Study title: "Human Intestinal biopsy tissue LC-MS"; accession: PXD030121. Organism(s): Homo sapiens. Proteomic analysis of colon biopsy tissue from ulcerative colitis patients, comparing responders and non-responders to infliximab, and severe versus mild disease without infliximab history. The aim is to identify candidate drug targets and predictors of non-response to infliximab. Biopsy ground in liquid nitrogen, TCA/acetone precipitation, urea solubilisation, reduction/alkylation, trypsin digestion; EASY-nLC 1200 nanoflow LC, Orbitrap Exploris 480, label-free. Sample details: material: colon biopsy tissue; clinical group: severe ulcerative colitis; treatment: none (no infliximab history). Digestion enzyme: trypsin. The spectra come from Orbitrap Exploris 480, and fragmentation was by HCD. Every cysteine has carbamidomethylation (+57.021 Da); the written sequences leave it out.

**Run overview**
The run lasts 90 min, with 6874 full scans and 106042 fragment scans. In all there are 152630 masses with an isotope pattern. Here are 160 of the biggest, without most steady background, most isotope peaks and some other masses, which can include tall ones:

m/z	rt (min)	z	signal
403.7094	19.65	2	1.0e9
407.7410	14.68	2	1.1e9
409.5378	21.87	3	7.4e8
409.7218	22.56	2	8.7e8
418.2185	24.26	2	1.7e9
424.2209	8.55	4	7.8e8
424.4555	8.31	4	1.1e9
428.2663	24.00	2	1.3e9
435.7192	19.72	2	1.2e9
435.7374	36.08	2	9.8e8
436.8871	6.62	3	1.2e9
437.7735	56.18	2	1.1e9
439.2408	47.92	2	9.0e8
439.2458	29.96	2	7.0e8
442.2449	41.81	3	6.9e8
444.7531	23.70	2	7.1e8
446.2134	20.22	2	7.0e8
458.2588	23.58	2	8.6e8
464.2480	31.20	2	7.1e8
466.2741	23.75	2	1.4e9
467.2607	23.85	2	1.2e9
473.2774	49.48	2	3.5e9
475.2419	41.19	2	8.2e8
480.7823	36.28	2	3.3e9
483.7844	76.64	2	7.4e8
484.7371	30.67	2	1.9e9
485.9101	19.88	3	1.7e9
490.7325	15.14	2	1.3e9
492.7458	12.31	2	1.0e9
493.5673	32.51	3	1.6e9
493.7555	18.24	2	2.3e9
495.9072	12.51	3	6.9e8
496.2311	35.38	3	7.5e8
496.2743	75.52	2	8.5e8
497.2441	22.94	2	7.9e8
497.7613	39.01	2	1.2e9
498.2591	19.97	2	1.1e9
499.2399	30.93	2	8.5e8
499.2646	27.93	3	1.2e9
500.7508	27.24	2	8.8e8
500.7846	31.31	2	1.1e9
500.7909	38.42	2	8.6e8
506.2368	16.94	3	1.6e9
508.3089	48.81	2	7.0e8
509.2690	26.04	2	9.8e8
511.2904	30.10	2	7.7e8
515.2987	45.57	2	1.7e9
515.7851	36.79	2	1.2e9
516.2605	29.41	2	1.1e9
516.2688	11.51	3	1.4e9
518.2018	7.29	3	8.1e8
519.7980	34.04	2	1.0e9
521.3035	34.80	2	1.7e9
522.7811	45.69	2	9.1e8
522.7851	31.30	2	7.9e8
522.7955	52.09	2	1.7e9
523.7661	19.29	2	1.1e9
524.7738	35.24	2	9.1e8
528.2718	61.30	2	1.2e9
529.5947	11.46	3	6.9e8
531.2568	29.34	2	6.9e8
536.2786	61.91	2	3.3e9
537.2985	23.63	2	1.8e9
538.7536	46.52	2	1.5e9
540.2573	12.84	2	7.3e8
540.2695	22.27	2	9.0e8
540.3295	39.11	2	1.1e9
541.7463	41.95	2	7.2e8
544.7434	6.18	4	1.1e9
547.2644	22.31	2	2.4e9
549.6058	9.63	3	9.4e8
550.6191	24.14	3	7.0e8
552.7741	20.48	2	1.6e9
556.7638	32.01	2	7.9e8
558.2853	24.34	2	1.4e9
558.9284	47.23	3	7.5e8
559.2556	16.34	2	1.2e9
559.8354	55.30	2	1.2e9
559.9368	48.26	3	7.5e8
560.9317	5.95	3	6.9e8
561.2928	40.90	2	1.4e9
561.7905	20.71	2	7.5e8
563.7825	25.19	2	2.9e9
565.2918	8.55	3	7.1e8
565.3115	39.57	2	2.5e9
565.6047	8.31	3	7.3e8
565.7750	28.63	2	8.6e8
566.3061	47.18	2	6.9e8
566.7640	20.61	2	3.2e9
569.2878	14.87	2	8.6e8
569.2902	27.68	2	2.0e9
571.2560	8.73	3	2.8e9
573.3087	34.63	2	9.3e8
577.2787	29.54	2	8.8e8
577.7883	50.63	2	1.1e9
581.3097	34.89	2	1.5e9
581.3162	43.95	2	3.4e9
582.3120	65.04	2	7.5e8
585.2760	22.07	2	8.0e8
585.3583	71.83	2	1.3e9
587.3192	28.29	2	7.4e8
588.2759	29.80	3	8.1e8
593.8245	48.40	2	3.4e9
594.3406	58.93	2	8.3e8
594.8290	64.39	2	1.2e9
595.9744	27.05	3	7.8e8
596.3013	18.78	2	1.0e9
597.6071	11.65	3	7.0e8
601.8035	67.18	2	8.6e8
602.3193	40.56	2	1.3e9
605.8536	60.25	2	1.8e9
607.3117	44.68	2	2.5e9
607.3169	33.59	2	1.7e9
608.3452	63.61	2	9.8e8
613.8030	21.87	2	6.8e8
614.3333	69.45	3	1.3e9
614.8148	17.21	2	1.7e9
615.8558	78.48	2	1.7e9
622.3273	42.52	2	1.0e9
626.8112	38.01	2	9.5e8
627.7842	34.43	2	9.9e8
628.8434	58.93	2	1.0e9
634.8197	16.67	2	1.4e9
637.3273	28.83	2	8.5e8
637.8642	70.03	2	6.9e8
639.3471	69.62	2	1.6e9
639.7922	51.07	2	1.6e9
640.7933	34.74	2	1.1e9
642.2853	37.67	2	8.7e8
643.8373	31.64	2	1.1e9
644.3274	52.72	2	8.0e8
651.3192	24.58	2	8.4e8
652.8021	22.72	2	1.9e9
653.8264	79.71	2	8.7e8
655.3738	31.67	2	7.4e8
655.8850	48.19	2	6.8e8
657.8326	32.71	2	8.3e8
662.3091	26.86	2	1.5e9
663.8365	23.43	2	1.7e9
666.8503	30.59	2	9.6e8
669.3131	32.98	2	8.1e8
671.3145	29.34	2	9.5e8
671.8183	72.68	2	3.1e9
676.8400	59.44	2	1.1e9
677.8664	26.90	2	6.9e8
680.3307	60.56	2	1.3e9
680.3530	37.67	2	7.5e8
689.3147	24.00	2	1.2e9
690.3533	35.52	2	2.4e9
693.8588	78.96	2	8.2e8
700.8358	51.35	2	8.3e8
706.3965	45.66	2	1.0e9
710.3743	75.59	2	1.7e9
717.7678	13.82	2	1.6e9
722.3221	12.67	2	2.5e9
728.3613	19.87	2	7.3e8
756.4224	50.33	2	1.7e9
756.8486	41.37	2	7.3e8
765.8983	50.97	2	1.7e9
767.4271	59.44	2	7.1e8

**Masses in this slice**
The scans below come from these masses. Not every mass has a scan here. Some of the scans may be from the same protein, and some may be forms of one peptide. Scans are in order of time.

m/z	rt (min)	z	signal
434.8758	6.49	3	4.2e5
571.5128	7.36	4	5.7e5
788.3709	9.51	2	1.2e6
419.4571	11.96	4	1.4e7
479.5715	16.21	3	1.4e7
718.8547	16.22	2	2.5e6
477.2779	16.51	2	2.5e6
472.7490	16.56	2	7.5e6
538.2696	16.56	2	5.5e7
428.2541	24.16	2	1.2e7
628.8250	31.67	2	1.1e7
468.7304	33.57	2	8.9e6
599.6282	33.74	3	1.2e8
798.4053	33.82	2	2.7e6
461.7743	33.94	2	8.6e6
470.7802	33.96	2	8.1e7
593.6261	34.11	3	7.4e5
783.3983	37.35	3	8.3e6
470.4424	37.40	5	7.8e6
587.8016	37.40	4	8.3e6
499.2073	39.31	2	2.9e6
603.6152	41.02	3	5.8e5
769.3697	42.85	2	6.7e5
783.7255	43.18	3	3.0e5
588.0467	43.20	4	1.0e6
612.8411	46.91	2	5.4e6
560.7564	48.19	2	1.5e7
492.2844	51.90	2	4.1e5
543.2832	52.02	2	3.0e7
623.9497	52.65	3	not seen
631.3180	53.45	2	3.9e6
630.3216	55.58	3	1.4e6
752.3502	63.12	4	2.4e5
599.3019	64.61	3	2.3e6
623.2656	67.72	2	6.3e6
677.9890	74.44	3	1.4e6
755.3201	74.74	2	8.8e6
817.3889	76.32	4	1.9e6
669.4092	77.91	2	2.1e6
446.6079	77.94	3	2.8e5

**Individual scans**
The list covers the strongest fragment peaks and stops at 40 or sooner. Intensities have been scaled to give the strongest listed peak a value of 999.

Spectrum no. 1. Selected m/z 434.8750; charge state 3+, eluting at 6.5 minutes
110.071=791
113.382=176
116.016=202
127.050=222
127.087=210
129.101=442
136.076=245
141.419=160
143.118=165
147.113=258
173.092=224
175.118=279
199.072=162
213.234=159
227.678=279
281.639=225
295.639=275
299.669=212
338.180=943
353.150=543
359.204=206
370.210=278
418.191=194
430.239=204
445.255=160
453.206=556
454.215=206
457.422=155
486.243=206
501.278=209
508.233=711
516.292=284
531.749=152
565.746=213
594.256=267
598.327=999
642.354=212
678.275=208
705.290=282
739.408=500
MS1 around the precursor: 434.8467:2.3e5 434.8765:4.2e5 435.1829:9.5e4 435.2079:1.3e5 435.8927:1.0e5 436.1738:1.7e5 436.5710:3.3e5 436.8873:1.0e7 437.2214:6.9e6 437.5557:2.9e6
ID: HDSLHDPAAPSR [almost certain]
Interpreted peaks: 598.327 (y6), 338.180 (internal-SLH), 110.071 (Imm-H), 453.206 (b4), 353.150 (b6²⁺), 705.290 (b6), 175.118 (y1), 295.639 (b5²⁺), 127.050 (b2²⁺), 299.669 (y6²⁺), 501.278 (y5), 359.204 (y3), 430.239 (y4)

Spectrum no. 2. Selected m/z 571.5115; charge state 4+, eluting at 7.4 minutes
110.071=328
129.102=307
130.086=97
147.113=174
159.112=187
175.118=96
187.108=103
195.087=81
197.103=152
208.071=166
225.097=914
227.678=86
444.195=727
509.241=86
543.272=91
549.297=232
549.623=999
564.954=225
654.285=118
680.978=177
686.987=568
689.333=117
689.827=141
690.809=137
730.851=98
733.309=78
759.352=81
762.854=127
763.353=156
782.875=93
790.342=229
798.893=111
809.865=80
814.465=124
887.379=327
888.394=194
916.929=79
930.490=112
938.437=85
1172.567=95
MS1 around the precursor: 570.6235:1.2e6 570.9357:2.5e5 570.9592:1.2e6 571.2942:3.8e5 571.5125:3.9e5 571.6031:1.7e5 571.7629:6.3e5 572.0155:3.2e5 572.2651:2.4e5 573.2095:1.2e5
ID: SHPETLTHTASPHPGGAEEGDR [highly likely]
Interpreted peaks: 225.097 (b2), 444.195 (y9²⁺), 686.987 (y20³⁺), 110.071 (Imm-H), 887.379 (y9), 197.103 (a2), 689.827 (b13-H2O²⁺), 690.809 (y14²⁺), 175.118 (y1), 809.865 (y16²⁺), 916.929 (y18²⁺), 733.309 (y7)

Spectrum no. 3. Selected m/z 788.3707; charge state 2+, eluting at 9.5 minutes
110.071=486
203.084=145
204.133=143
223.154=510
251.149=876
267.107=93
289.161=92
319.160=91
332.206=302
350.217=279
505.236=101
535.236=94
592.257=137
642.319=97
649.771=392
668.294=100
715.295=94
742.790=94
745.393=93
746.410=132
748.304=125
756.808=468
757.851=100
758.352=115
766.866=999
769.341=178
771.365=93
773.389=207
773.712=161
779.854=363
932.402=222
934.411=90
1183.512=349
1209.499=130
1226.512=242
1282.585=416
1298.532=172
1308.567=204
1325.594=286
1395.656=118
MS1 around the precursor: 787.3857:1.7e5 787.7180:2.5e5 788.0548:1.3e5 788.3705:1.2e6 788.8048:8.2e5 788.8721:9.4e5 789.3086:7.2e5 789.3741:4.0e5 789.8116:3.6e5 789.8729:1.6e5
ID: HLVYESDQNK(+43.01)DGK [about even]
Interpreted peaks: 251.149 (b2), 223.154 (a2), 110.071 (Imm-H), 779.854 (prec-NH3²⁺), 332.206 (b3-H2O), 1325.594 (y11), 350.217 (b3), 1226.512 (y10), 1308.567 (y11-NH3), 204.133 (y2), 1209.499 (y10-NH3), 642.319 (b5), 535.236 (b9-NH3²⁺), 319.160 (y3), 934.411 (y8)

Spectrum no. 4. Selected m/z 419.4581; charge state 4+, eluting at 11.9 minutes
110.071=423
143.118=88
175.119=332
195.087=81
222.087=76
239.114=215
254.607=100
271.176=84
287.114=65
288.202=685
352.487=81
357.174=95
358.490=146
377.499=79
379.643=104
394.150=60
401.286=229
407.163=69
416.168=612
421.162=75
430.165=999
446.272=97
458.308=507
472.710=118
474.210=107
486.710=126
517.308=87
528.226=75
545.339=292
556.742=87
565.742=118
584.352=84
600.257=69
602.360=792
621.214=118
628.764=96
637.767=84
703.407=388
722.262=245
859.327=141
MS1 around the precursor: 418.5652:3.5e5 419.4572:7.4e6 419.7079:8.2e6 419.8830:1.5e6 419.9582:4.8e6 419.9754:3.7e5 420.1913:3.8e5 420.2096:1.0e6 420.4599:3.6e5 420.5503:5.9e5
ID: THCHADHITGSGLLR [almost certain]
Interpreted peaks: 430.165 (b7²⁺), 602.360 (y6), 288.202 (y2), 458.308 (y4), 110.071 (Imm-H), 703.407 (y7), 175.119 (y1), 545.339 (y5), 722.262 (b6), 401.286 (y3), 239.114 (b2), 358.490 (b9³⁺), 859.327 (b7), 486.710 (b8²⁺), 565.742 (b10²⁺), 628.764 (b12-H2O²⁺), 556.742 (b10-H2O²⁺), 271.176 (y2-NH3), 637.767 (b12²⁺), 584.352 (y6-H2O), 377.499 (b10³⁺), 421.162 (b7-H2O²⁺), 528.226 (b9-H2O²⁺), 600.257 (b11-H2O²⁺), 287.114 (b7³⁺)

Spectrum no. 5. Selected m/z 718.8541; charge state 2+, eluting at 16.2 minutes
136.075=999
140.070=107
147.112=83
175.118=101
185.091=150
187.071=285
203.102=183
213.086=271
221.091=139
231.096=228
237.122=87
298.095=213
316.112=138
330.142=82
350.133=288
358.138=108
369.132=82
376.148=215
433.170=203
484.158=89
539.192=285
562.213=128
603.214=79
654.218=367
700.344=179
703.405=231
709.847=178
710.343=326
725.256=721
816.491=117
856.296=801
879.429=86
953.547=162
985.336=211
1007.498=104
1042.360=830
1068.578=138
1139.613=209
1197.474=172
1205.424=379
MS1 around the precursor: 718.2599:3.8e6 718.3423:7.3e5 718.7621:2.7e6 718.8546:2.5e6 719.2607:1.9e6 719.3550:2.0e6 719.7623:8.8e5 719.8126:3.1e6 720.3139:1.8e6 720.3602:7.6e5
Against scan 4, the neutral mass is about 238.11 Da lighter. The peaks in common include scan 4's y1 and y7. Moved by the same mass: that scan's b6 to 484.158 (b4 here).
ID: CHADHITGSGLLR [almost certain]
Interpreted peaks: 710.343 (prec-NH3²⁺), 703.405 (y7), 298.095 (b2), 1139.613 (y11), 709.847 (prec-H2O²⁺), 953.547 (y9), 1068.578 (y10), 816.491 (y8), 175.118 (y1), 484.158 (b4), 369.132 (b3)

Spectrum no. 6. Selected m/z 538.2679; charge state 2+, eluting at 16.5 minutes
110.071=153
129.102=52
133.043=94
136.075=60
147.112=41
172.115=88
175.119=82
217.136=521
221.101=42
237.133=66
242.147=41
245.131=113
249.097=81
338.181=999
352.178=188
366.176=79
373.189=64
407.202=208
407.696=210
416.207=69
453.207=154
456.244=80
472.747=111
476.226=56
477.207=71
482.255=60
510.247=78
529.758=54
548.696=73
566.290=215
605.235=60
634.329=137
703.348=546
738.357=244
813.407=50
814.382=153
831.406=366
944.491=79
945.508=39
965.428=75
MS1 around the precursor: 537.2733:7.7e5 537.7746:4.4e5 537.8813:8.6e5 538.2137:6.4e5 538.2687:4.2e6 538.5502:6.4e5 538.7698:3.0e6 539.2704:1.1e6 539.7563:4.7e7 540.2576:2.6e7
ID: MLQHIDYR [almost certain]
Interpreted peaks: 338.181 (y2), 703.348 (y5), 217.136 (a2), 831.406 (y6), 738.357 (b6), 566.290 (y4), 407.696 (y6-NH3²⁺), 407.202 (y6-H2O²⁺), 352.178 (y5²⁺), 453.207 (y3), 110.071 (Imm-H), 814.382 (y6-NH3), 245.131 (b2), 472.747 (y7²⁺), 175.119 (y1), 944.491 (y7), 366.176 (internal-HID), 510.247 (b4), 416.207 (y6²⁺), 373.189 (b3), 482.255 (a4), 136.075 (Imm-Y), 529.758 (prec-NH3²⁺), 242.147 (internal-LQ)

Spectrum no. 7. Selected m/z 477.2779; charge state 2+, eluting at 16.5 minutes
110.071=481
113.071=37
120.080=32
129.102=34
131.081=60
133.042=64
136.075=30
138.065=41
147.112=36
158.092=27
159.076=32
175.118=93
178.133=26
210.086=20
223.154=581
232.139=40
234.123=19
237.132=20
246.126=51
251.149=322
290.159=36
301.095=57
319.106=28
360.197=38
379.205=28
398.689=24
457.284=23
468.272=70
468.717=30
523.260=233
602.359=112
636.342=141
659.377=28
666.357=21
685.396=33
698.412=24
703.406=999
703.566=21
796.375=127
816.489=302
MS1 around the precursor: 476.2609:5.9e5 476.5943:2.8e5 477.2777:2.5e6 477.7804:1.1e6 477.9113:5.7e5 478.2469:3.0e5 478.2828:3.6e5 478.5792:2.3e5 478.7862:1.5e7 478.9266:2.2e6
Relative to scan 5, the neutral mass is about 483.15 Da lighter. Recurring here: scan 5's y1, y7 and y8.
ID: HITGSGLLR [almost certain]
Interpreted peaks: 703.406 (y7), 223.154 (a2), 110.071 (Imm-H), 251.149 (b2), 816.489 (y8), 602.359 (y6), 175.118 (y1), 468.272 (prec-H2O²⁺), 131.081 (internal-TG-CO), 685.396 (y7-H2O), 159.076 (internal-TG), 158.092 (y1-NH3), 666.357 (b7)

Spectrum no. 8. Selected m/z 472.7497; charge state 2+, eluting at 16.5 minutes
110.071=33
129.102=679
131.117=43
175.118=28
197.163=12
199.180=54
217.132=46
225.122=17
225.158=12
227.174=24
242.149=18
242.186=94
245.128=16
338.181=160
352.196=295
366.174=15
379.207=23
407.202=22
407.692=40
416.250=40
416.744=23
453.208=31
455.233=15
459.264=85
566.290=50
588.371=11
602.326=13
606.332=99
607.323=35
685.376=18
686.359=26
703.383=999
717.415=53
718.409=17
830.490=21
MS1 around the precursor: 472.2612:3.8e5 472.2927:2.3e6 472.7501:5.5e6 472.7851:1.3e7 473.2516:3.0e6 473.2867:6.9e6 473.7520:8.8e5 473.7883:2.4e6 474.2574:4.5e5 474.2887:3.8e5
Compared with scan 6, this peptide measures about 131.04 Da lighter. The two peak together, so the shorter may have broken off the longer in the ion source. Recurring here: that scan's y1, y2, y3 and y4. Shifted by that mass: scan 6's b3 to 242.149 (b2 here), b4 to 379.207 (b3 here), b6 to 607.323 (b5 here).
ID: LQHIDYR [more likely than not]
Interpreted peaks: 338.181 (y2), 566.290 (y4), 407.692 (y6-NH3²⁺), 607.323 (b5), 110.071 (Imm-H), 453.208 (y3), 175.118 (y1), 379.207 (b3), 407.202 (y6-H2O²⁺), 242.149 (b2), 225.122 (b2-NH3)

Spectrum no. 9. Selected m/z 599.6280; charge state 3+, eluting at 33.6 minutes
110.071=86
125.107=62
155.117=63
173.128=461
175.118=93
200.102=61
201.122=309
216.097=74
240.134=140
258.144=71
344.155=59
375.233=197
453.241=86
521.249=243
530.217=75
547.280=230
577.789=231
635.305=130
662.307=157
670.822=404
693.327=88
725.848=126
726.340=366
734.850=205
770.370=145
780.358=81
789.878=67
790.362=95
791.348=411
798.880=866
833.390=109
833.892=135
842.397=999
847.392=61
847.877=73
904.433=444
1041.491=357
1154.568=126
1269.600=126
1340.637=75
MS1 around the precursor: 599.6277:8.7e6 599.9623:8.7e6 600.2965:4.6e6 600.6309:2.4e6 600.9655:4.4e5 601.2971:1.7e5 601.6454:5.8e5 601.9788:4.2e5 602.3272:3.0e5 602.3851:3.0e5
ID: LSGAQADLHIEDGDSIR [almost certain]
Interpreted peaks: 842.397 (y16²⁺), 798.880 (y15²⁺), 173.128 (a2), 904.433 (y8), 791.348 (y7), 670.822 (y12²⁺), 726.340 (y13-NH3²⁺), 1041.491 (y9), 201.122 (b2), 521.249 (y9²⁺), 577.789 (y10²⁺), 547.280 (y5), 734.850 (y13²⁺), 375.233 (y3), 662.307 (y6), 770.370 (y14²⁺), 240.134 (b3-H2O), 833.892 (y16-H2O²⁺ M+1), 635.305 (y11²⁺), 725.848 (y13-H2O²⁺), 1154.568 (y10), 1269.600 (y11), 833.390 (y16-H2O²⁺), 790.362 (y15-NH3²⁺), 175.118 (y1), 110.071 (Imm-H), 1340.637 (y12), 216.097 (internal-SGA), 258.144 (b3), 789.878 (y15-H2O²⁺), 200.102 (internal-AQ), 344.155 (internal-SGAQ)

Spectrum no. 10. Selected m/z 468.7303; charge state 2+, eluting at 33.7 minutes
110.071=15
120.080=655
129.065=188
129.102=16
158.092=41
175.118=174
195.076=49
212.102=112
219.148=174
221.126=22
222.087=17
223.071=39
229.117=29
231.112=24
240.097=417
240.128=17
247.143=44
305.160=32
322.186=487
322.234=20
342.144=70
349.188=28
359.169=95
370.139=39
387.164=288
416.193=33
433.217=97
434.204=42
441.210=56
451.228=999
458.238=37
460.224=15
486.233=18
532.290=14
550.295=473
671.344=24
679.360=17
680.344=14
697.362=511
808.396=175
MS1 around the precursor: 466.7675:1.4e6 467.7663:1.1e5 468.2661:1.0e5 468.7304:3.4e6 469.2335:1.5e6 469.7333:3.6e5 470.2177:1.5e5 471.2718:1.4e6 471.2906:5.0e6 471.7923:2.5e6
ID: (-18.01)-EQFVEFR [more likely than not]
Interpreted peaks: 451.228 (y3), 120.080 (Imm-F), 697.362 (y5), 322.186 (y2), 550.295 (y4), 240.097 (b2), 387.164 (b3), 808.396 (y6-NH3), 175.118 (y1), 219.148 (internal-FV-CO), 212.102 (a2), 433.217 (y3-H2O), 359.169 (a3), 247.143 (internal-FV), 434.204 (y3-NH3), 158.092 (y1-NH3), 370.139 (b3-NH3), 223.071 (b2-NH3), 458.238 (a4), 305.160 (y2-NH3), 229.117 (internal-VE), 349.188 (y5²⁺), 486.233 (b4), 222.087 (b2-H2O), 532.290 (y4-H2O)

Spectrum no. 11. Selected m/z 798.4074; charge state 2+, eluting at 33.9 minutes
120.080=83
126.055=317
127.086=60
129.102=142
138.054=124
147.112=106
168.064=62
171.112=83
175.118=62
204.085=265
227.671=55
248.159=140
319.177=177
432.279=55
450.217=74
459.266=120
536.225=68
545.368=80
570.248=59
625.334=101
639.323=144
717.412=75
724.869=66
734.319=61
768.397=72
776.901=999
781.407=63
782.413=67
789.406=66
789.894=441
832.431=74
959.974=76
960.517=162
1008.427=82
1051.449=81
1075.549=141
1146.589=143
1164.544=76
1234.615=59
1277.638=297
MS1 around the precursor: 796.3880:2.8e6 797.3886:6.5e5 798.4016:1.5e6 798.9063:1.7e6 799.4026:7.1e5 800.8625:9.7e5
ID: FK(+43.01)MADKDGDLIATK [highly likely]
Interpreted peaks: 789.894 (prec-NH3²⁺), 1277.638 (b11), 319.177 (b2), 960.517 (y9), 639.323 (b11²⁺), 1146.589 (y11), 129.102 (y1-H2O), 1075.549 (y10), 248.159 (y2), 147.112 (y1), 120.080 (Imm-F), 1051.449 (b9), 545.368 (y5), 1164.544 (b10), 717.412 (y7), 450.217 (b3), 832.431 (y8), 789.406 (prec-H2O²⁺), 724.869 (y13²⁺), 432.279 (y4)

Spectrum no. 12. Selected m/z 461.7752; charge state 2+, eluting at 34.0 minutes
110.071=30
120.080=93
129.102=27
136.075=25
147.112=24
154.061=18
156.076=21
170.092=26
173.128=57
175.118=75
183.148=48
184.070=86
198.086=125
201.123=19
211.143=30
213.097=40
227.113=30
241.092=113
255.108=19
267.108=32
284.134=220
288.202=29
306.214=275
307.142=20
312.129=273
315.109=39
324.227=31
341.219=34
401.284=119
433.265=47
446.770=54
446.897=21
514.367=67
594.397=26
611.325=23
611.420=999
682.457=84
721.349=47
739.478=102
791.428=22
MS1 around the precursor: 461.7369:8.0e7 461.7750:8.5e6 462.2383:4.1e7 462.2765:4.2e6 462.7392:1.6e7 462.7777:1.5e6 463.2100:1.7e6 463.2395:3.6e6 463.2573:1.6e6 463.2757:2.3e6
ID: GGS(-18.01)GAPILLR [highly likely]
Interpreted peaks: 611.420 (y5), 306.214 (y5²⁺), 312.129 (b5), 284.134 (a5), 198.086 (internal-S(-18.01)GA), 401.284 (y3), 241.092 (b4), 739.478 (y7), 184.070 (b3), 682.457 (y6), 175.118 (y1), 514.367 (y4), 183.148 (internal-PI-CO), 433.265 (y9²⁺), 213.097 (a4), 324.227 (internal-PIL), 211.143 (internal-PI), 288.202 (y2), 594.397 (y5-NH3), 156.076 (a3), 255.108 (internal-GS(-18.01)GA)

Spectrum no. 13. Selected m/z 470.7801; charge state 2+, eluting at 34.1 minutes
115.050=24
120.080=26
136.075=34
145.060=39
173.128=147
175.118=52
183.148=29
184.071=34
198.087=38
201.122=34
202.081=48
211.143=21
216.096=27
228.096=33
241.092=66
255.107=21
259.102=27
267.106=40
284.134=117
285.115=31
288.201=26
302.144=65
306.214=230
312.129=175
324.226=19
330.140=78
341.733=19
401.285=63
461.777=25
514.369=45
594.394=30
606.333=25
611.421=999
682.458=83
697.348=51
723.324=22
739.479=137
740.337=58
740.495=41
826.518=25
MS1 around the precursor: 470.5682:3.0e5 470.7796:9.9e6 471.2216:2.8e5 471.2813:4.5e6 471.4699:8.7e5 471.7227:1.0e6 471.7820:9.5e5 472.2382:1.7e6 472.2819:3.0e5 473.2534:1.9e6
Compared with scan 12, the neutral mass is about 18.01 Da heavier. Shared peaks include scan 12's y1, y2, y3, y4, y5, y5²⁺, y6 and y7. Moved by the same mass: scan 12's b3 to 202.081, b4 to 259.102, b5 to 330.140.
ID: GGSGAPILLR [almost certain]
Interpreted peaks: 611.421 (y5), 306.214 (y5²⁺), 312.129 (b5-H2O), 739.479 (y7), 682.458 (y6), 330.140 (b5), 241.092 (b4-H2O), 302.144 (a5), 401.285 (y3), 175.118 (y1), 202.081 (b3), 514.369 (y4), 145.060 (internal-GS), 198.087 (internal-SGA-H2O), 184.071 (b3-H2O), 594.394 (y5-NH3), 183.148 (internal-PI-CO), 216.096 (internal-SGA), 259.102 (b4), 288.201 (y2), 461.777 (prec-H2O²⁺), 826.518 (y8), 115.050 (b2), 211.143 (internal-PI), 324.226 (internal-PIL), 341.733 (y6²⁺)

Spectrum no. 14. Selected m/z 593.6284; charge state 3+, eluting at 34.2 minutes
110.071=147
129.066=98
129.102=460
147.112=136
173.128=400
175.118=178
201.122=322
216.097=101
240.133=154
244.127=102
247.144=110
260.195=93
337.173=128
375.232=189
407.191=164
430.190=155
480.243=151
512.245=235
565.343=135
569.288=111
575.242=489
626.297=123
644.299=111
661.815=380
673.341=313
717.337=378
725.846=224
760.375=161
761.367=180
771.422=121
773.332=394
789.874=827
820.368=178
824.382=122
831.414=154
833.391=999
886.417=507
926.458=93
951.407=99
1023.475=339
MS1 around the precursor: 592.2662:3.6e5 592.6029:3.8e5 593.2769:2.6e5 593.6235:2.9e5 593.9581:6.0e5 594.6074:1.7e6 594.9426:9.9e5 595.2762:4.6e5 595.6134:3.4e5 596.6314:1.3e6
ID: LSGAQADLHIED(-18.01)GDSIR [about even]; LSGAQADLHIEDGD(-18.01)SIR [about even]
Same sequence; the site is what is uncertain.
Interpreted peaks under the best match: 833.391 (y16²⁺), 789.874 (y15²⁺), 886.417 (y8), 173.128 (a2), 773.332 (y7), 661.815 (y12²⁺), 717.337 (y13-NH3²⁺), 1023.475 (y9), 201.122 (b2), 512.245 (y9²⁺), 725.846 (y13²⁺), 375.232 (y3), 761.367 (y14²⁺), 175.118 (y1), 240.133 (b3-H2O), 110.071 (Imm-H), 626.297 (y11²⁺), 824.382 (y16-H2O²⁺), 644.299 (y6), 216.097 (internal-SGA), 129.066 (internal-GA)

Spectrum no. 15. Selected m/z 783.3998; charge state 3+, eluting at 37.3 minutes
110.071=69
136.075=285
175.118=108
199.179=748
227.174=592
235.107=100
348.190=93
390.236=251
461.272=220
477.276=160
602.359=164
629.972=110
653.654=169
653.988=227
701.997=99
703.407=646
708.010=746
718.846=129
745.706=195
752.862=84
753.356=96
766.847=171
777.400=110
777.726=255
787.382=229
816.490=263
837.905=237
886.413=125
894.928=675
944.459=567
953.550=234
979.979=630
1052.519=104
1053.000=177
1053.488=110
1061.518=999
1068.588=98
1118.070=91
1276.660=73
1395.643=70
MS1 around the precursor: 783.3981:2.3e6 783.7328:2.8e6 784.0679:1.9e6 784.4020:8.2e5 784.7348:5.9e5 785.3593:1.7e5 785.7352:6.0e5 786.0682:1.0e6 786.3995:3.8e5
Relative to scan 4, this peptide measures about 673.37 Da heavier. Recurring here: that scan's y1, y6 and y7. Moved by the same mass, divided by the ion's charge: scan 4's b6 to 1395.643 (b12 here), b7²⁺ to 766.847 (b13²⁺ here).
ID: LLYAVNTHCHADHITGSGLLR [almost certain]
Interpreted peaks: 1061.518 (y19²⁺), 199.179 (a2), 708.010 (y19³⁺), 894.928 (y16²⁺), 703.407 (y7), 979.979 (y18²⁺), 227.174 (b2), 944.459 (y17²⁺), 136.075 (Imm-Y), 816.490 (y8), 777.726 (prec-NH3³⁺), 390.236 (b3), 837.905 (y15²⁺), 953.550 (y9), 787.382 (y14²⁺), 653.988 (y18³⁺ M+1), 461.272 (b4), 745.706 (y20³⁺), 1053.000 (y19-NH3²⁺), 766.847 (b13²⁺), 653.654 (y18³⁺), 602.359 (y6), 477.276 (y9²⁺), 718.846 (y13²⁺), 886.413 (y16-NH3²⁺), 777.400 (prec-H2O³⁺), 175.118 (y1), 1052.519 (y19-H2O²⁺), 235.107 (internal-YA), 1068.588 (y10), 348.190 (internal-LYA), 1276.660 (y12), 1395.643 (b12), 110.071 (Imm-H)

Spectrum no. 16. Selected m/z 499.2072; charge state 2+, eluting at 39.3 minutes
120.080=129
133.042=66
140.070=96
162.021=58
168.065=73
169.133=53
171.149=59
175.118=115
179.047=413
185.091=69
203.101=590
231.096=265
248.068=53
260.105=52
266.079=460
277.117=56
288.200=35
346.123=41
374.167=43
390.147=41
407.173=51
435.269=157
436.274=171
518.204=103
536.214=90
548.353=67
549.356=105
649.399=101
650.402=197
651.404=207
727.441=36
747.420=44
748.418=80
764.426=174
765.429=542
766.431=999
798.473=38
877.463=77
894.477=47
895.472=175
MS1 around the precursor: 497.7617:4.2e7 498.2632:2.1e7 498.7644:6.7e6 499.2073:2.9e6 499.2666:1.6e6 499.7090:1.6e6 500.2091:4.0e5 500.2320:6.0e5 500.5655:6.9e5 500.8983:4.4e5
ID: QMFEPVSC [almost certain]
Interpreted peaks: 266.079 (y2), 179.047 (y1), 120.080 (Imm-F), 518.204 (b4-H2O), 536.214 (b4), 133.042 (Imm-C(cam)), 248.068 (y2-H2O), 260.105 (b2), 407.173 (b3), 374.167 (internal-FEP), 390.147 (b3-NH3)

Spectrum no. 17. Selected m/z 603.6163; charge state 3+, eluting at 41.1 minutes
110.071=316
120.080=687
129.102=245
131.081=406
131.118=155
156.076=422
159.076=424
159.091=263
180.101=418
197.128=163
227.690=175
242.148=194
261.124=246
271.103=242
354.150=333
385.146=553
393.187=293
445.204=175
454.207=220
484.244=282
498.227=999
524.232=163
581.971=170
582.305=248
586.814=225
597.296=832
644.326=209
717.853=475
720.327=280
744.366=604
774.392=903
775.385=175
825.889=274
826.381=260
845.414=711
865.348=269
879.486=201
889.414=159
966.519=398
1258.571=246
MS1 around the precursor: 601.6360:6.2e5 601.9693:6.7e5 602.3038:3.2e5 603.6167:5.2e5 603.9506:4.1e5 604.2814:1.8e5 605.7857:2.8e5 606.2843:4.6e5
ID: ASPGHTPGCVTFVLNDH [almost certain]
Interpreted peaks: 498.227 (y4), 597.296 (y5), 845.414 (y7), 120.080 (Imm-F), 744.366 (y6), 385.146 (y3), 159.076 (b2), 156.076 (y1), 131.081 (a2), 110.071 (Imm-H), 393.187 (internal-PGHT), 825.889 (y15²⁺), 865.348 (b9), 1258.571 (y11), 271.103 (y2), 524.232 (b11-H2O²⁺)

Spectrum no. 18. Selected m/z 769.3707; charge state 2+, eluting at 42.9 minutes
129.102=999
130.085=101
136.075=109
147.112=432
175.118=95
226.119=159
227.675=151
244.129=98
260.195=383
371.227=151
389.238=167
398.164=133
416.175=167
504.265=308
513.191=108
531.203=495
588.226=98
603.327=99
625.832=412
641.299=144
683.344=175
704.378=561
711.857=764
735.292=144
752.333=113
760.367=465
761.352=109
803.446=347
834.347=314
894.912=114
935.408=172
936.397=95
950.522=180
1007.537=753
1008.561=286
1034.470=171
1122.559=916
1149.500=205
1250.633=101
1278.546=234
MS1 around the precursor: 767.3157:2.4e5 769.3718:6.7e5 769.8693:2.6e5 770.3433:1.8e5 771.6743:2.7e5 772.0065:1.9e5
ID: DGDKDGFVTVDELK [almost certain]
Interpreted peaks: 129.102 (y1-H2O), 1122.559 (y10), 711.857 (y13²⁺), 1007.537 (y9), 704.378 (y6), 531.203 (b5), 760.367 (prec-H2O²⁺), 147.112 (y1), 625.832 (y11²⁺), 260.195 (y2), 803.446 (y7), 504.265 (y4), 1278.546 (b12), 1149.500 (b11), 950.522 (y8), 683.344 (y12²⁺), 935.408 (b9), 1034.470 (b10), 416.175 (b4), 389.238 (y3), 371.227 (y3-H2O), 735.292 (b7), 398.164 (b4-H2O), 513.191 (b5-H2O), 130.085 (y1-NH3), 603.327 (y5), 244.129 (internal-DK), 588.226 (b6)

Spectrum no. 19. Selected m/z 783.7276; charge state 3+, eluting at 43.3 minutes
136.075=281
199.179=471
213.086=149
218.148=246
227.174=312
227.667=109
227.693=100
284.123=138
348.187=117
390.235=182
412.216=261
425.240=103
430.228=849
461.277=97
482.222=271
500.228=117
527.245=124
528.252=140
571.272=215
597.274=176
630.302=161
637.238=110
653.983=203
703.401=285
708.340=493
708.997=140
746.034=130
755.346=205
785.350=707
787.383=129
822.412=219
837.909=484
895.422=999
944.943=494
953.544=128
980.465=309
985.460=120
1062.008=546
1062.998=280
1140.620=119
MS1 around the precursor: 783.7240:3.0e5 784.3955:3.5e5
Against scan 15, this peptide measures about 0.98 Da heavier. Shared peaks include scan 15's b2, b3, b4, y7, y9, y14²⁺ and y15²⁺. Shifted by that mass, divided by the ion's charge: that scan's y16²⁺ to 895.422, y17²⁺ to 944.943, y18²⁺ to 980.465, y18³⁺ to 653.983, y19²⁺ to 1062.008.
ID: LLYAVN(+0.98)THCHADHITGSGLLR [highly likely]
Interpreted peaks: 895.422 (y16²⁺), 1062.008 (y19²⁺), 944.943 (y17²⁺), 708.340 (y19³⁺), 837.909 (y15²⁺), 199.179 (a2), 227.174 (b2), 980.465 (y18²⁺), 703.401 (y7), 136.075 (Imm-Y), 653.983 (y18³⁺), 390.235 (b3), 597.274 (b10-NH3²⁺), 528.252 (b9-H2O²⁺), 746.034 (y20³⁺), 787.383 (y14²⁺), 953.544 (y9), 348.187 (internal-LYA), 461.277 (b4)

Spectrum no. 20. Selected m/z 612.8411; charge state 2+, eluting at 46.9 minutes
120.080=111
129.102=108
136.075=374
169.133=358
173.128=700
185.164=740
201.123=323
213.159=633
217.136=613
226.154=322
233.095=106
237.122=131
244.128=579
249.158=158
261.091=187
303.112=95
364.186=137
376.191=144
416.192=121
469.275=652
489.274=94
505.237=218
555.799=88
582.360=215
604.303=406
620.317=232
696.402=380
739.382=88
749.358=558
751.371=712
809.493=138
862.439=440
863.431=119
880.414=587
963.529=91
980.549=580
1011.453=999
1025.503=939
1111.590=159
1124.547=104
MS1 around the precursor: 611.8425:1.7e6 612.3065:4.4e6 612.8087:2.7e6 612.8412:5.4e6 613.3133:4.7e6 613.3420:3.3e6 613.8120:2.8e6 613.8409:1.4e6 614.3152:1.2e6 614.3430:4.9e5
ID: IMGNLNLPKPQ [almost certain]
Interpreted peaks: 469.275 (y4), 217.136 (a2), 980.549 (y9), 244.128 (y2), 696.402 (y6), 582.360 (y5), 1111.590 (y10), 809.493 (y7), 416.192 (b4), 303.112 (internal-MGN), 739.382 (b7-NH3)

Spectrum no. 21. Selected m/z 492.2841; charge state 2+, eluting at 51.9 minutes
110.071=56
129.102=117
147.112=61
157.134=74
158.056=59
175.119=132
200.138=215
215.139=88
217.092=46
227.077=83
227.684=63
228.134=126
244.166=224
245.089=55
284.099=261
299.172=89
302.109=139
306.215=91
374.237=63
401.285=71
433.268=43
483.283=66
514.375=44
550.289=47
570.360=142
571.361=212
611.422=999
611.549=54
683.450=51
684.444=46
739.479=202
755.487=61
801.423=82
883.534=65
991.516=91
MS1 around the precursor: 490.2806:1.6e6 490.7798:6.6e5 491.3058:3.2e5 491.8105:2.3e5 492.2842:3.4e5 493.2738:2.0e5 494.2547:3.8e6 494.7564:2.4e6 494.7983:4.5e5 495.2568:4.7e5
Compared with scan 13, this peptide measures about 43.01 Da heavier. Recurring here: that scan's y1, y3, y4, y5, y5²⁺ and y7. Shifted by that mass: scan 13's b2 to 158.056, b3 to 245.089, b4 to 302.109.
ID: (+43.01)-GGSGAPILLR [highly likely]
Interpreted peaks: 611.422 (y5), 284.099 (b4-H2O), 739.479 (y7), 302.109 (b4), 175.119 (y1), 306.215 (y5²⁺), 227.077 (b3-H2O), 401.285 (y3), 483.283 (prec-H2O²⁺), 883.534 (y9), 158.056 (b2), 245.089 (b3), 217.092 (a3), 514.375 (y4), 433.268 (y9-H2O²⁺)

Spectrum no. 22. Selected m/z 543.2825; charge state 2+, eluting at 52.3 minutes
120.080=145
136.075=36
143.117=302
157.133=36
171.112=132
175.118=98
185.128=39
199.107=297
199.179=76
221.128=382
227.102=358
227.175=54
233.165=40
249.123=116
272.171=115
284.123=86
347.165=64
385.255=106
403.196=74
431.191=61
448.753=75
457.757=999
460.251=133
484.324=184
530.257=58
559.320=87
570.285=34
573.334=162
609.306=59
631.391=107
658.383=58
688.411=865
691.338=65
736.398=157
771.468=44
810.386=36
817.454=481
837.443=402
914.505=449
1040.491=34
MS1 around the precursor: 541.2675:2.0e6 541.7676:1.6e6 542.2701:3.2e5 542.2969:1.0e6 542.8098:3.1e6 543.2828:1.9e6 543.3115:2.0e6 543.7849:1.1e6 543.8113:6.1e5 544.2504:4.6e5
ID: TFTYLLGDR [almost certain]
Interpreted peaks: 837.443 (y7), 221.128 (a2), 573.334 (y5), 736.398 (y6), 120.080 (Imm-F), 460.251 (y4), 249.123 (b2), 175.118 (y1), 347.165 (y3), 136.075 (Imm-Y)

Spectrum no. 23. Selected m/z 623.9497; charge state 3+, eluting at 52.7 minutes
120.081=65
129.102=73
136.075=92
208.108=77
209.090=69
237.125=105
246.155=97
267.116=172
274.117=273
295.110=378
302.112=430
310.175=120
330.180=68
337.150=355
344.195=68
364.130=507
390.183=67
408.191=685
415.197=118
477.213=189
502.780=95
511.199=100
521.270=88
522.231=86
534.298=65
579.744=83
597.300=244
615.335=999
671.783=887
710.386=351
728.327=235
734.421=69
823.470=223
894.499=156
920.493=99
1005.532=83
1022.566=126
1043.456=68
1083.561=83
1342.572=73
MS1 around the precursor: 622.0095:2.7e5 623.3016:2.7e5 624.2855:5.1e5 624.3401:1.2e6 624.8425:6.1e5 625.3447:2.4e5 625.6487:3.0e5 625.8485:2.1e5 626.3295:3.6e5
ID: DWILPSDYD(-18.01)HAEAEAR [less likely]; DWILPSDYDHAE(-18.01)AEAR [less likely]; DWILPSDYDHAEAE(-18.01)AR [less likely]
Same sequence; the site is what is uncertain.
Interpreted peaks under the best match: 671.783 (y12²⁺), 302.112 (b2), 274.117 (a2), 728.327 (y13²⁺), 415.197 (b3), 246.155 (y2), 136.075 (Imm-Y), 522.231 (y9²⁺), 579.744 (y10²⁺), 1342.572 (y12), 1043.456 (y9)

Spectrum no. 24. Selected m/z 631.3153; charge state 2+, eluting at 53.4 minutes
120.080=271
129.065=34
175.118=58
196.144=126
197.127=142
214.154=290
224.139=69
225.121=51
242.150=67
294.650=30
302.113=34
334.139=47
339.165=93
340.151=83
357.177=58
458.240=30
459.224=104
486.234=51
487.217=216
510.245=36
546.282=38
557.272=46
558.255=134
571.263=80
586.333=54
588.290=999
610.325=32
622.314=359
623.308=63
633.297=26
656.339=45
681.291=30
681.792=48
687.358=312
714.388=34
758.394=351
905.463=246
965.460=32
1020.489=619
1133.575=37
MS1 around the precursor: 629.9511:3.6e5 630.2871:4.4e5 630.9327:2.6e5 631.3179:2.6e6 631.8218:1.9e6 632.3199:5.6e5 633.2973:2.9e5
ID: QIDFAVPANMR [highly likely]
Interpreted peaks: 588.290 (y5), 1020.489 (y9), 622.314 (prec-H2O²⁺), 758.394 (y7), 687.358 (y6), 214.154 (a2), 120.080 (Imm-F), 905.463 (y8), 487.217 (b4-NH3), 197.127 (internal-VP), 558.255 (b5-NH3), 339.165 (b3-H2O), 340.151 (b3-NH3), 571.263 (y5-NH3), 224.139 (b2-H2O), 242.150 (b2), 175.118 (y1), 357.177 (b3), 486.234 (b4-H2O), 225.121 (b2-NH3), 334.139 (internal-DFA), 557.272 (b5-H2O), 656.339 (b6-H2O), 1133.575 (y10), 294.650 (y5²⁺)

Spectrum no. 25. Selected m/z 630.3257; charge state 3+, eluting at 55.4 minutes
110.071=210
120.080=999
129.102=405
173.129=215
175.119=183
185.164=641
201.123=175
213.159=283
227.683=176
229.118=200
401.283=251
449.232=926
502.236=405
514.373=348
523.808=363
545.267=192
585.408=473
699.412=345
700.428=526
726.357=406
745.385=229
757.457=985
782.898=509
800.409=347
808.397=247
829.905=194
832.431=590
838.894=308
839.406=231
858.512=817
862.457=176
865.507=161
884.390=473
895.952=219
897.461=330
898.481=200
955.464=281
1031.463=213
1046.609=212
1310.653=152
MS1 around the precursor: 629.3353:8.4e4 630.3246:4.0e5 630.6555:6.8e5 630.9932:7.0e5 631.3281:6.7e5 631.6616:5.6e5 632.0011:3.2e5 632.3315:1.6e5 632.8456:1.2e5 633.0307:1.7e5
ID: VLNDHSM(+15.99)AFTGDALLIR [highly likely]
Interpreted peaks: 120.080 (Imm-F), 757.457 (y7), 858.512 (y8), 185.164 (a2), 700.428 (y6), 884.390 (b8), 585.408 (y5), 514.373 (y4), 838.894 (y15²⁺), 213.159 (b2), 401.283 (y3), 1031.463 (b9), 110.071 (Imm-H), 829.905 (y15-H2O²⁺), 175.119 (y1), 1310.653 (y12)

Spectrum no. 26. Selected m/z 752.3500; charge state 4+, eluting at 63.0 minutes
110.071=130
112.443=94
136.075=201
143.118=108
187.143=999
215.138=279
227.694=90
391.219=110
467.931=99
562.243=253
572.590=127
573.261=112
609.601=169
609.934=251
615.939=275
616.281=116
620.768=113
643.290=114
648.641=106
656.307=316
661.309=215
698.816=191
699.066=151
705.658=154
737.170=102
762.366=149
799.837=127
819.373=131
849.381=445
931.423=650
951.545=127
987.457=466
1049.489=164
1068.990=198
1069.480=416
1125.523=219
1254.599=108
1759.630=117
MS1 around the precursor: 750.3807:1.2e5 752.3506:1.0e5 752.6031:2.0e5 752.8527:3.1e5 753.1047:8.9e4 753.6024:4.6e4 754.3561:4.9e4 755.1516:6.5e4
ID: TLPGDCLIYPAHDYHGFTVSTVEEER [highly likely]
Interpreted peaks: 187.143 (a2), 931.423 (y24³⁺), 987.457 (y17²⁺), 849.381 (y7), 656.307 (internal-PGDCLI), 215.138 (b2), 562.243 (y4), 1125.523 (y19²⁺), 661.309 (y5), 136.075 (Imm-Y), 1068.990 (y18²⁺), 698.816 (y24⁴⁺), 699.066 (y24⁴⁺ M+1), 762.366 (y6), 110.071 (Imm-H)

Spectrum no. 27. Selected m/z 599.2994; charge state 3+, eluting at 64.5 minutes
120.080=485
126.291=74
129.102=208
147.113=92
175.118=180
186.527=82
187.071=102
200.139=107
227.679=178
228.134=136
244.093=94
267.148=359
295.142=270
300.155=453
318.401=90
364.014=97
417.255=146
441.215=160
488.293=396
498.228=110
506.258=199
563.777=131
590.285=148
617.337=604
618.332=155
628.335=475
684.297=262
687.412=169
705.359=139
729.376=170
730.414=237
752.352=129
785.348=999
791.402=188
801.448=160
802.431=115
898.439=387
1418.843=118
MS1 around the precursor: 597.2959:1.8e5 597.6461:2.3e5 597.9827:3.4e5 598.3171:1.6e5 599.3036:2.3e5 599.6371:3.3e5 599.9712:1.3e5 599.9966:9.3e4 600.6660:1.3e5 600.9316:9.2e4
ID: FFVADTANEALEAAK(+43.01)R [highly likely]
Interpreted peaks: 617.337 (y5), 120.080 (Imm-F), 488.293 (y4), 267.148 (a2), 295.142 (b2), 730.414 (y6), 175.118 (y1), 801.448 (y7), 417.255 (y3), 752.352 (b7)

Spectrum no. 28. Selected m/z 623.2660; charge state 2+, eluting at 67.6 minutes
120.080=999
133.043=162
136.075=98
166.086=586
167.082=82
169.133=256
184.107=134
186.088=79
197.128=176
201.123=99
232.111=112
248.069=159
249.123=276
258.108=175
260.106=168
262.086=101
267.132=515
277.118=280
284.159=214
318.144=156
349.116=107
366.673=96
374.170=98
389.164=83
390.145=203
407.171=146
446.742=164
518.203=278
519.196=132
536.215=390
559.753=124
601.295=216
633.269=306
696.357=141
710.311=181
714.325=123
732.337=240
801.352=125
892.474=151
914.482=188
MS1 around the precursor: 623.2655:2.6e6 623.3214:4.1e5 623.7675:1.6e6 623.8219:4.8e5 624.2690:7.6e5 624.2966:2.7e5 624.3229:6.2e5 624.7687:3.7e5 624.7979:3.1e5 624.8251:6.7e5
Compared with scan 16, the neutral mass is about 248.12 Da heavier. Shared peaks include scan 16's b2, b3 and b4.
ID: QMFEPVSCTF [almost certain]
Interpreted peaks: 120.080 (Imm-F), 166.086 (y1), 267.132 (y2), 536.215 (b4), 633.269 (b5), 277.118 (internal-FE), 518.203 (b4-H2O), 249.123 (y2-H2O), 169.133 (internal-PV-CO), 732.337 (b6), 284.159 (internal-PVS), 390.145 (b3-NH3), 710.311 (y6), 197.128 (internal-PV), 260.106 (b2), 133.043 (Imm-C(cam)), 248.069 (internal-SC), 407.171 (b3), 519.196 (b4-NH3), 801.352 (b7-H2O), 714.325 (b6-H2O), 232.111 (a2), 349.116 (internal-SCT), 262.086 (internal-CT), 374.170 (internal-FEP), 389.164 (b3-H2O)

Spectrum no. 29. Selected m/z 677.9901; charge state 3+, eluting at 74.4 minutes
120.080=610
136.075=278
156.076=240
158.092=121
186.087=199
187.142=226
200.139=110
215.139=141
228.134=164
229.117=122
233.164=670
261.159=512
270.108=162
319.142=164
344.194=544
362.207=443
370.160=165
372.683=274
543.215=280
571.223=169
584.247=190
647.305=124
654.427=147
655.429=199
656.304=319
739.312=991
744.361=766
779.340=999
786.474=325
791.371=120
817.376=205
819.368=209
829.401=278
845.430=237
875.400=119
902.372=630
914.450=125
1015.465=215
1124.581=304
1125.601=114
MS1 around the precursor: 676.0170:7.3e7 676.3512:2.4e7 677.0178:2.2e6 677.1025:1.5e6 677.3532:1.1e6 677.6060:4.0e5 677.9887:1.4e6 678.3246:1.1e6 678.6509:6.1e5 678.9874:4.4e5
ID: IFTLPGDCLIYPAHDYH [almost certain]
Interpreted peaks: 779.340 (y13²⁺), 739.312 (y6), 233.164 (a2), 902.372 (y7), 120.080 (Imm-F), 344.194 (b3-H2O), 261.159 (b2), 362.207 (b3), 656.304 (internal-PGDCLI), 136.075 (Imm-Y), 156.076 (y1), 187.142 (internal-TL-CO), 1015.465 (y8), 584.247 (internal-PAHDY), 571.223 (y4), 370.160 (y6²⁺), 319.142 (y2), 270.108 (internal-PGD), 215.139 (internal-TL)

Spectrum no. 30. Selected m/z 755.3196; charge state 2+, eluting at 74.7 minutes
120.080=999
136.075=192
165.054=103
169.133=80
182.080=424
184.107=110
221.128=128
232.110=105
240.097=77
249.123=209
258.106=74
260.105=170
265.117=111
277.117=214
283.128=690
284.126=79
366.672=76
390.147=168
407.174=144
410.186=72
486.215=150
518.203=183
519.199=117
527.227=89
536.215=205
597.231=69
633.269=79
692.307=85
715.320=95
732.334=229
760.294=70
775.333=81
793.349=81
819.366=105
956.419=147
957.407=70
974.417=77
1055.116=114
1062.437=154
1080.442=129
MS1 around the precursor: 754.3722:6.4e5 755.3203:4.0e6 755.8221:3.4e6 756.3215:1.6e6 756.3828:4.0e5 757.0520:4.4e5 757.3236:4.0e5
Against scan 28, this peptide measures about 264.11 Da heavier. Recurring here: that scan's b2, b3, b4, b5 and b6. Shifted by that mass: that scan's y6 to 974.417 (y8 here).
ID: QMFEPVSCTFTY [almost certain]
Interpreted peaks: 120.080 (Imm-F), 283.128 (y2), 182.080 (y1), 732.334 (b6), 277.117 (internal-FE), 249.123 (internal-TF), 536.215 (b4), 136.075 (Imm-Y), 518.203 (b4-H2O), 260.105 (b2), 390.147 (b3-NH3), 1062.437 (b9-H2O), 956.419 (y8-H2O), 407.174 (b3), 1080.442 (b9), 221.128 (internal-TF-CO), 265.117 (y2-H2O), 232.110 (a2), 819.366 (b7), 692.307 (internal-PVSCTF), 633.269 (b5), 974.417 (y8), 760.294 (y6-H2O)

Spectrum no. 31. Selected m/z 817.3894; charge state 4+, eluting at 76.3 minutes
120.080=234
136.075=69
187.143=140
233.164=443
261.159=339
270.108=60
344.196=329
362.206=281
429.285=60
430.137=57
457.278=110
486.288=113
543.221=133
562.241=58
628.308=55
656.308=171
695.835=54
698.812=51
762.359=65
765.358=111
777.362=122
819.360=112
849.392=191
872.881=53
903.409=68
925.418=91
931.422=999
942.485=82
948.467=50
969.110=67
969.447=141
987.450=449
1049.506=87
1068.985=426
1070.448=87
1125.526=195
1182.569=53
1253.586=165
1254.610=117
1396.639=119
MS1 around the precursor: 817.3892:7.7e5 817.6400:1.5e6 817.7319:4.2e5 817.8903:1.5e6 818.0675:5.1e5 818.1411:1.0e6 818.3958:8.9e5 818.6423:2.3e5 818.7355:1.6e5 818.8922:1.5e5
Against scan 26, this peptide measures about 260.16 Da heavier. The peaks in common include scan 26's y4, y6, y7, y17²⁺, y18²⁺, y19²⁺ and y24³⁺.
ID: IFTLPGDCLIYPAHDYHGFTVSTVEEER [almost certain]
Interpreted peaks: 931.422 (y24³⁺), 987.450 (y17²⁺), 233.164 (a2), 1068.985 (y18²⁺), 261.159 (b2), 344.196 (b3-H2O), 362.206 (b3), 120.080 (Imm-F), 1125.526 (y19²⁺), 849.392 (y7), 656.308 (internal-PGDCLI), 1253.586 (y11), 969.447 (y25³⁺ M+1), 543.221 (internal-PGDCL), 777.362 (y13²⁺), 1396.639 (y24²⁺), 457.278 (b4-H2O), 1049.506 (y9), 136.075 (Imm-Y), 903.409 (y15²⁺), 969.110 (y25³⁺), 762.359 (y6), 270.108 (internal-PGD), 562.241 (y4), 430.137 (internal-PGDC), 695.835 (y12²⁺), 948.467 (y8)

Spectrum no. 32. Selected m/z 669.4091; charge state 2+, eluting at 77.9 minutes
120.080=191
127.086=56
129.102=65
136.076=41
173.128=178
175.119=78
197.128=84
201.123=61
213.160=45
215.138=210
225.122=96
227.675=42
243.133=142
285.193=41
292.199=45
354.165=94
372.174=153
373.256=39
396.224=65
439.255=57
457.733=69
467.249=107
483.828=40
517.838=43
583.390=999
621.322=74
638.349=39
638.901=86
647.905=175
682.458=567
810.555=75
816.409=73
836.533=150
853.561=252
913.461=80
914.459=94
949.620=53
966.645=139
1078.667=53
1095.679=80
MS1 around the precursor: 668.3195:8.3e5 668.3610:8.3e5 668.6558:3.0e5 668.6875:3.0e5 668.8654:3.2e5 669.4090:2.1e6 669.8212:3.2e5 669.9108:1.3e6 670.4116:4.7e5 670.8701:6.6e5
ID: ELELK(+43.01)VPLVVR [highly likely]
Interpreted peaks: 583.390 (y5), 682.458 (y6), 853.561 (y7), 215.138 (a2), 372.174 (b3), 836.533 (y7-NH3), 243.133 (b2), 966.645 (y8), 467.249 (b4-H2O), 225.122 (b2-H2O), 354.165 (b3-H2O), 197.128 (internal-VP), 1095.679 (y9), 175.119 (y1), 1078.667 (y9-NH3), 949.620 (y8-NH3), 292.199 (y5²⁺), 213.160 (internal-LV), 285.193 (internal-LK(+43.01)), 483.828 (y8²⁺), 373.256 (y3), 638.349 (b5-H2O)

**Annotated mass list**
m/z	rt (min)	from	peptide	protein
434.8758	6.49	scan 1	HDSLHDPAAPSR	ANKS1A
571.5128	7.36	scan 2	SHPETLTHTASPHPGGAEEGDR	ANKS1A
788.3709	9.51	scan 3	HLVYESDQNK(+43.01)DGK (only a guess)	CALU, if the peptide is right
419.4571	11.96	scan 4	THCHADHITGSGLLR	ETHE1
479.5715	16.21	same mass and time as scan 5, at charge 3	CHADHITGSGLLR	ETHE1
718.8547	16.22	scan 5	CHADHITGSGLLR	ETHE1
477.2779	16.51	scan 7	HITGSGLLR	ETHE1
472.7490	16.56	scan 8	LQHIDYR (uncertain)	SNRPB (or a close relative), if the peptide is right
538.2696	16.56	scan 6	MLQHIDYR	SNRPB (or a close relative)
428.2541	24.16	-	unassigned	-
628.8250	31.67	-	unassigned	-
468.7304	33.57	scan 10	(-18.01)-EQFVEFR (uncertain)	CALU, if the peptide is right
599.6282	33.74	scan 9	LSGAQADLHIEDGDSIR	ETHE1
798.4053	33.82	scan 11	FK(+43.01)MADKDGDLIATK	CALU
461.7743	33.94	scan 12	GGS(-18.01)GAPILLR	ETHE1
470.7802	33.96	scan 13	GGSGAPILLR	ETHE1
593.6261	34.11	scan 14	LSGAQADLHIED(-18.01)GDSIR (site uncertain)	ETHE1
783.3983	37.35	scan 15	LLYAVNTHCHADHITGSGLLR	ETHE1
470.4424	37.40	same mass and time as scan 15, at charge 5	LLYAVNTHCHADHITGSGLLR	ETHE1
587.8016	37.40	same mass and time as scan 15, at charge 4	LLYAVNTHCHADHITGSGLLR	ETHE1
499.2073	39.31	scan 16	QMFEPVSC	ETHE1
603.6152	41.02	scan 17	ASPGHTPGCVTFVLNDH	ETHE1
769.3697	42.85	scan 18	DGDKDGFVTVDELK	CALU
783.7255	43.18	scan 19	LLYAVN(+0.98)THCHADHITGSGLLR	ETHE1
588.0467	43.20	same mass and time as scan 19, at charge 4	LLYAVN(+0.98)THCHADHITGSGLLR	ETHE1
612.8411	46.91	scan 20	IMGNLNLPKPQ	ETHE1
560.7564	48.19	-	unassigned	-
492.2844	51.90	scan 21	(+43.01)-GGSGAPILLR	ETHE1
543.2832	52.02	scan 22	TFTYLLGDR	ETHE1
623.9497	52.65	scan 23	DWILPSDYD(-18.01)HAEAEAR (only a guess)	CALU, if the peptide is right
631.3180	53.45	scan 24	QIDFAVPANMR	ETHE1
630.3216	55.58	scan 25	VLNDHSM(+15.99)AFTGDALLIR	ETHE1
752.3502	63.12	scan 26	TLPGDCLIYPAHDYHGFTVSTVEEER	ETHE1
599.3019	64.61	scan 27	FFVADTANEALEAAK(+43.01)R	SUCLG2
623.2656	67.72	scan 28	QMFEPVSCTF	ETHE1
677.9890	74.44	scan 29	IFTLPGDCLIYPAHDYH	ETHE1
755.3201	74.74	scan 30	QMFEPVSCTFTY	ETHE1
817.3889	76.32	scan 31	IFTLPGDCLIYPAHDYHGFTVSTVEEER	ETHE1
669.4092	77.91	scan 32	ELELK(+43.01)VPLVVR	SUCLG2
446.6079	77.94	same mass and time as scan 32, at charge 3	ELELK(+43.01)VPLVVR	SUCLG2

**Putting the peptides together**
- Scans 1 and 2: 2 peptides of Ankyrin repeat and SAM domain-containing protein 1A (ANKS1A, Q92625). These scans cover residues 579-600 and 885-896 of its 1134 residues.
- Scans 4, 5, 7, 9, 12, 13, 14, 15, 16, 17, 19, 20, 21, 22, 24, 25, 26, 28, 29, 30 and 31: 17 peptides of Persulfide dioxygenase ETHE1, mitochondrial (ETHE1, O95571). These scans cover residues 17-43, 72-92, 105-121, 131-159, 182-209 and 225-246 of its 254 residues.
- Scans 11 and 18: 2 peptides of Calumenin (CALU, O43852). These scans cover residues 81-94 and 160-173 of its 315 residues. Scans 3, 10 and 23 may belong here too.
- Scans 27 and 32: 2 peptides of Succinate--CoA ligase [GDP-forming] subunit beta, mitochondrial (SUCLG2, Q96I99). These scans cover residues 59-74 and 382-392 of its 432 residues.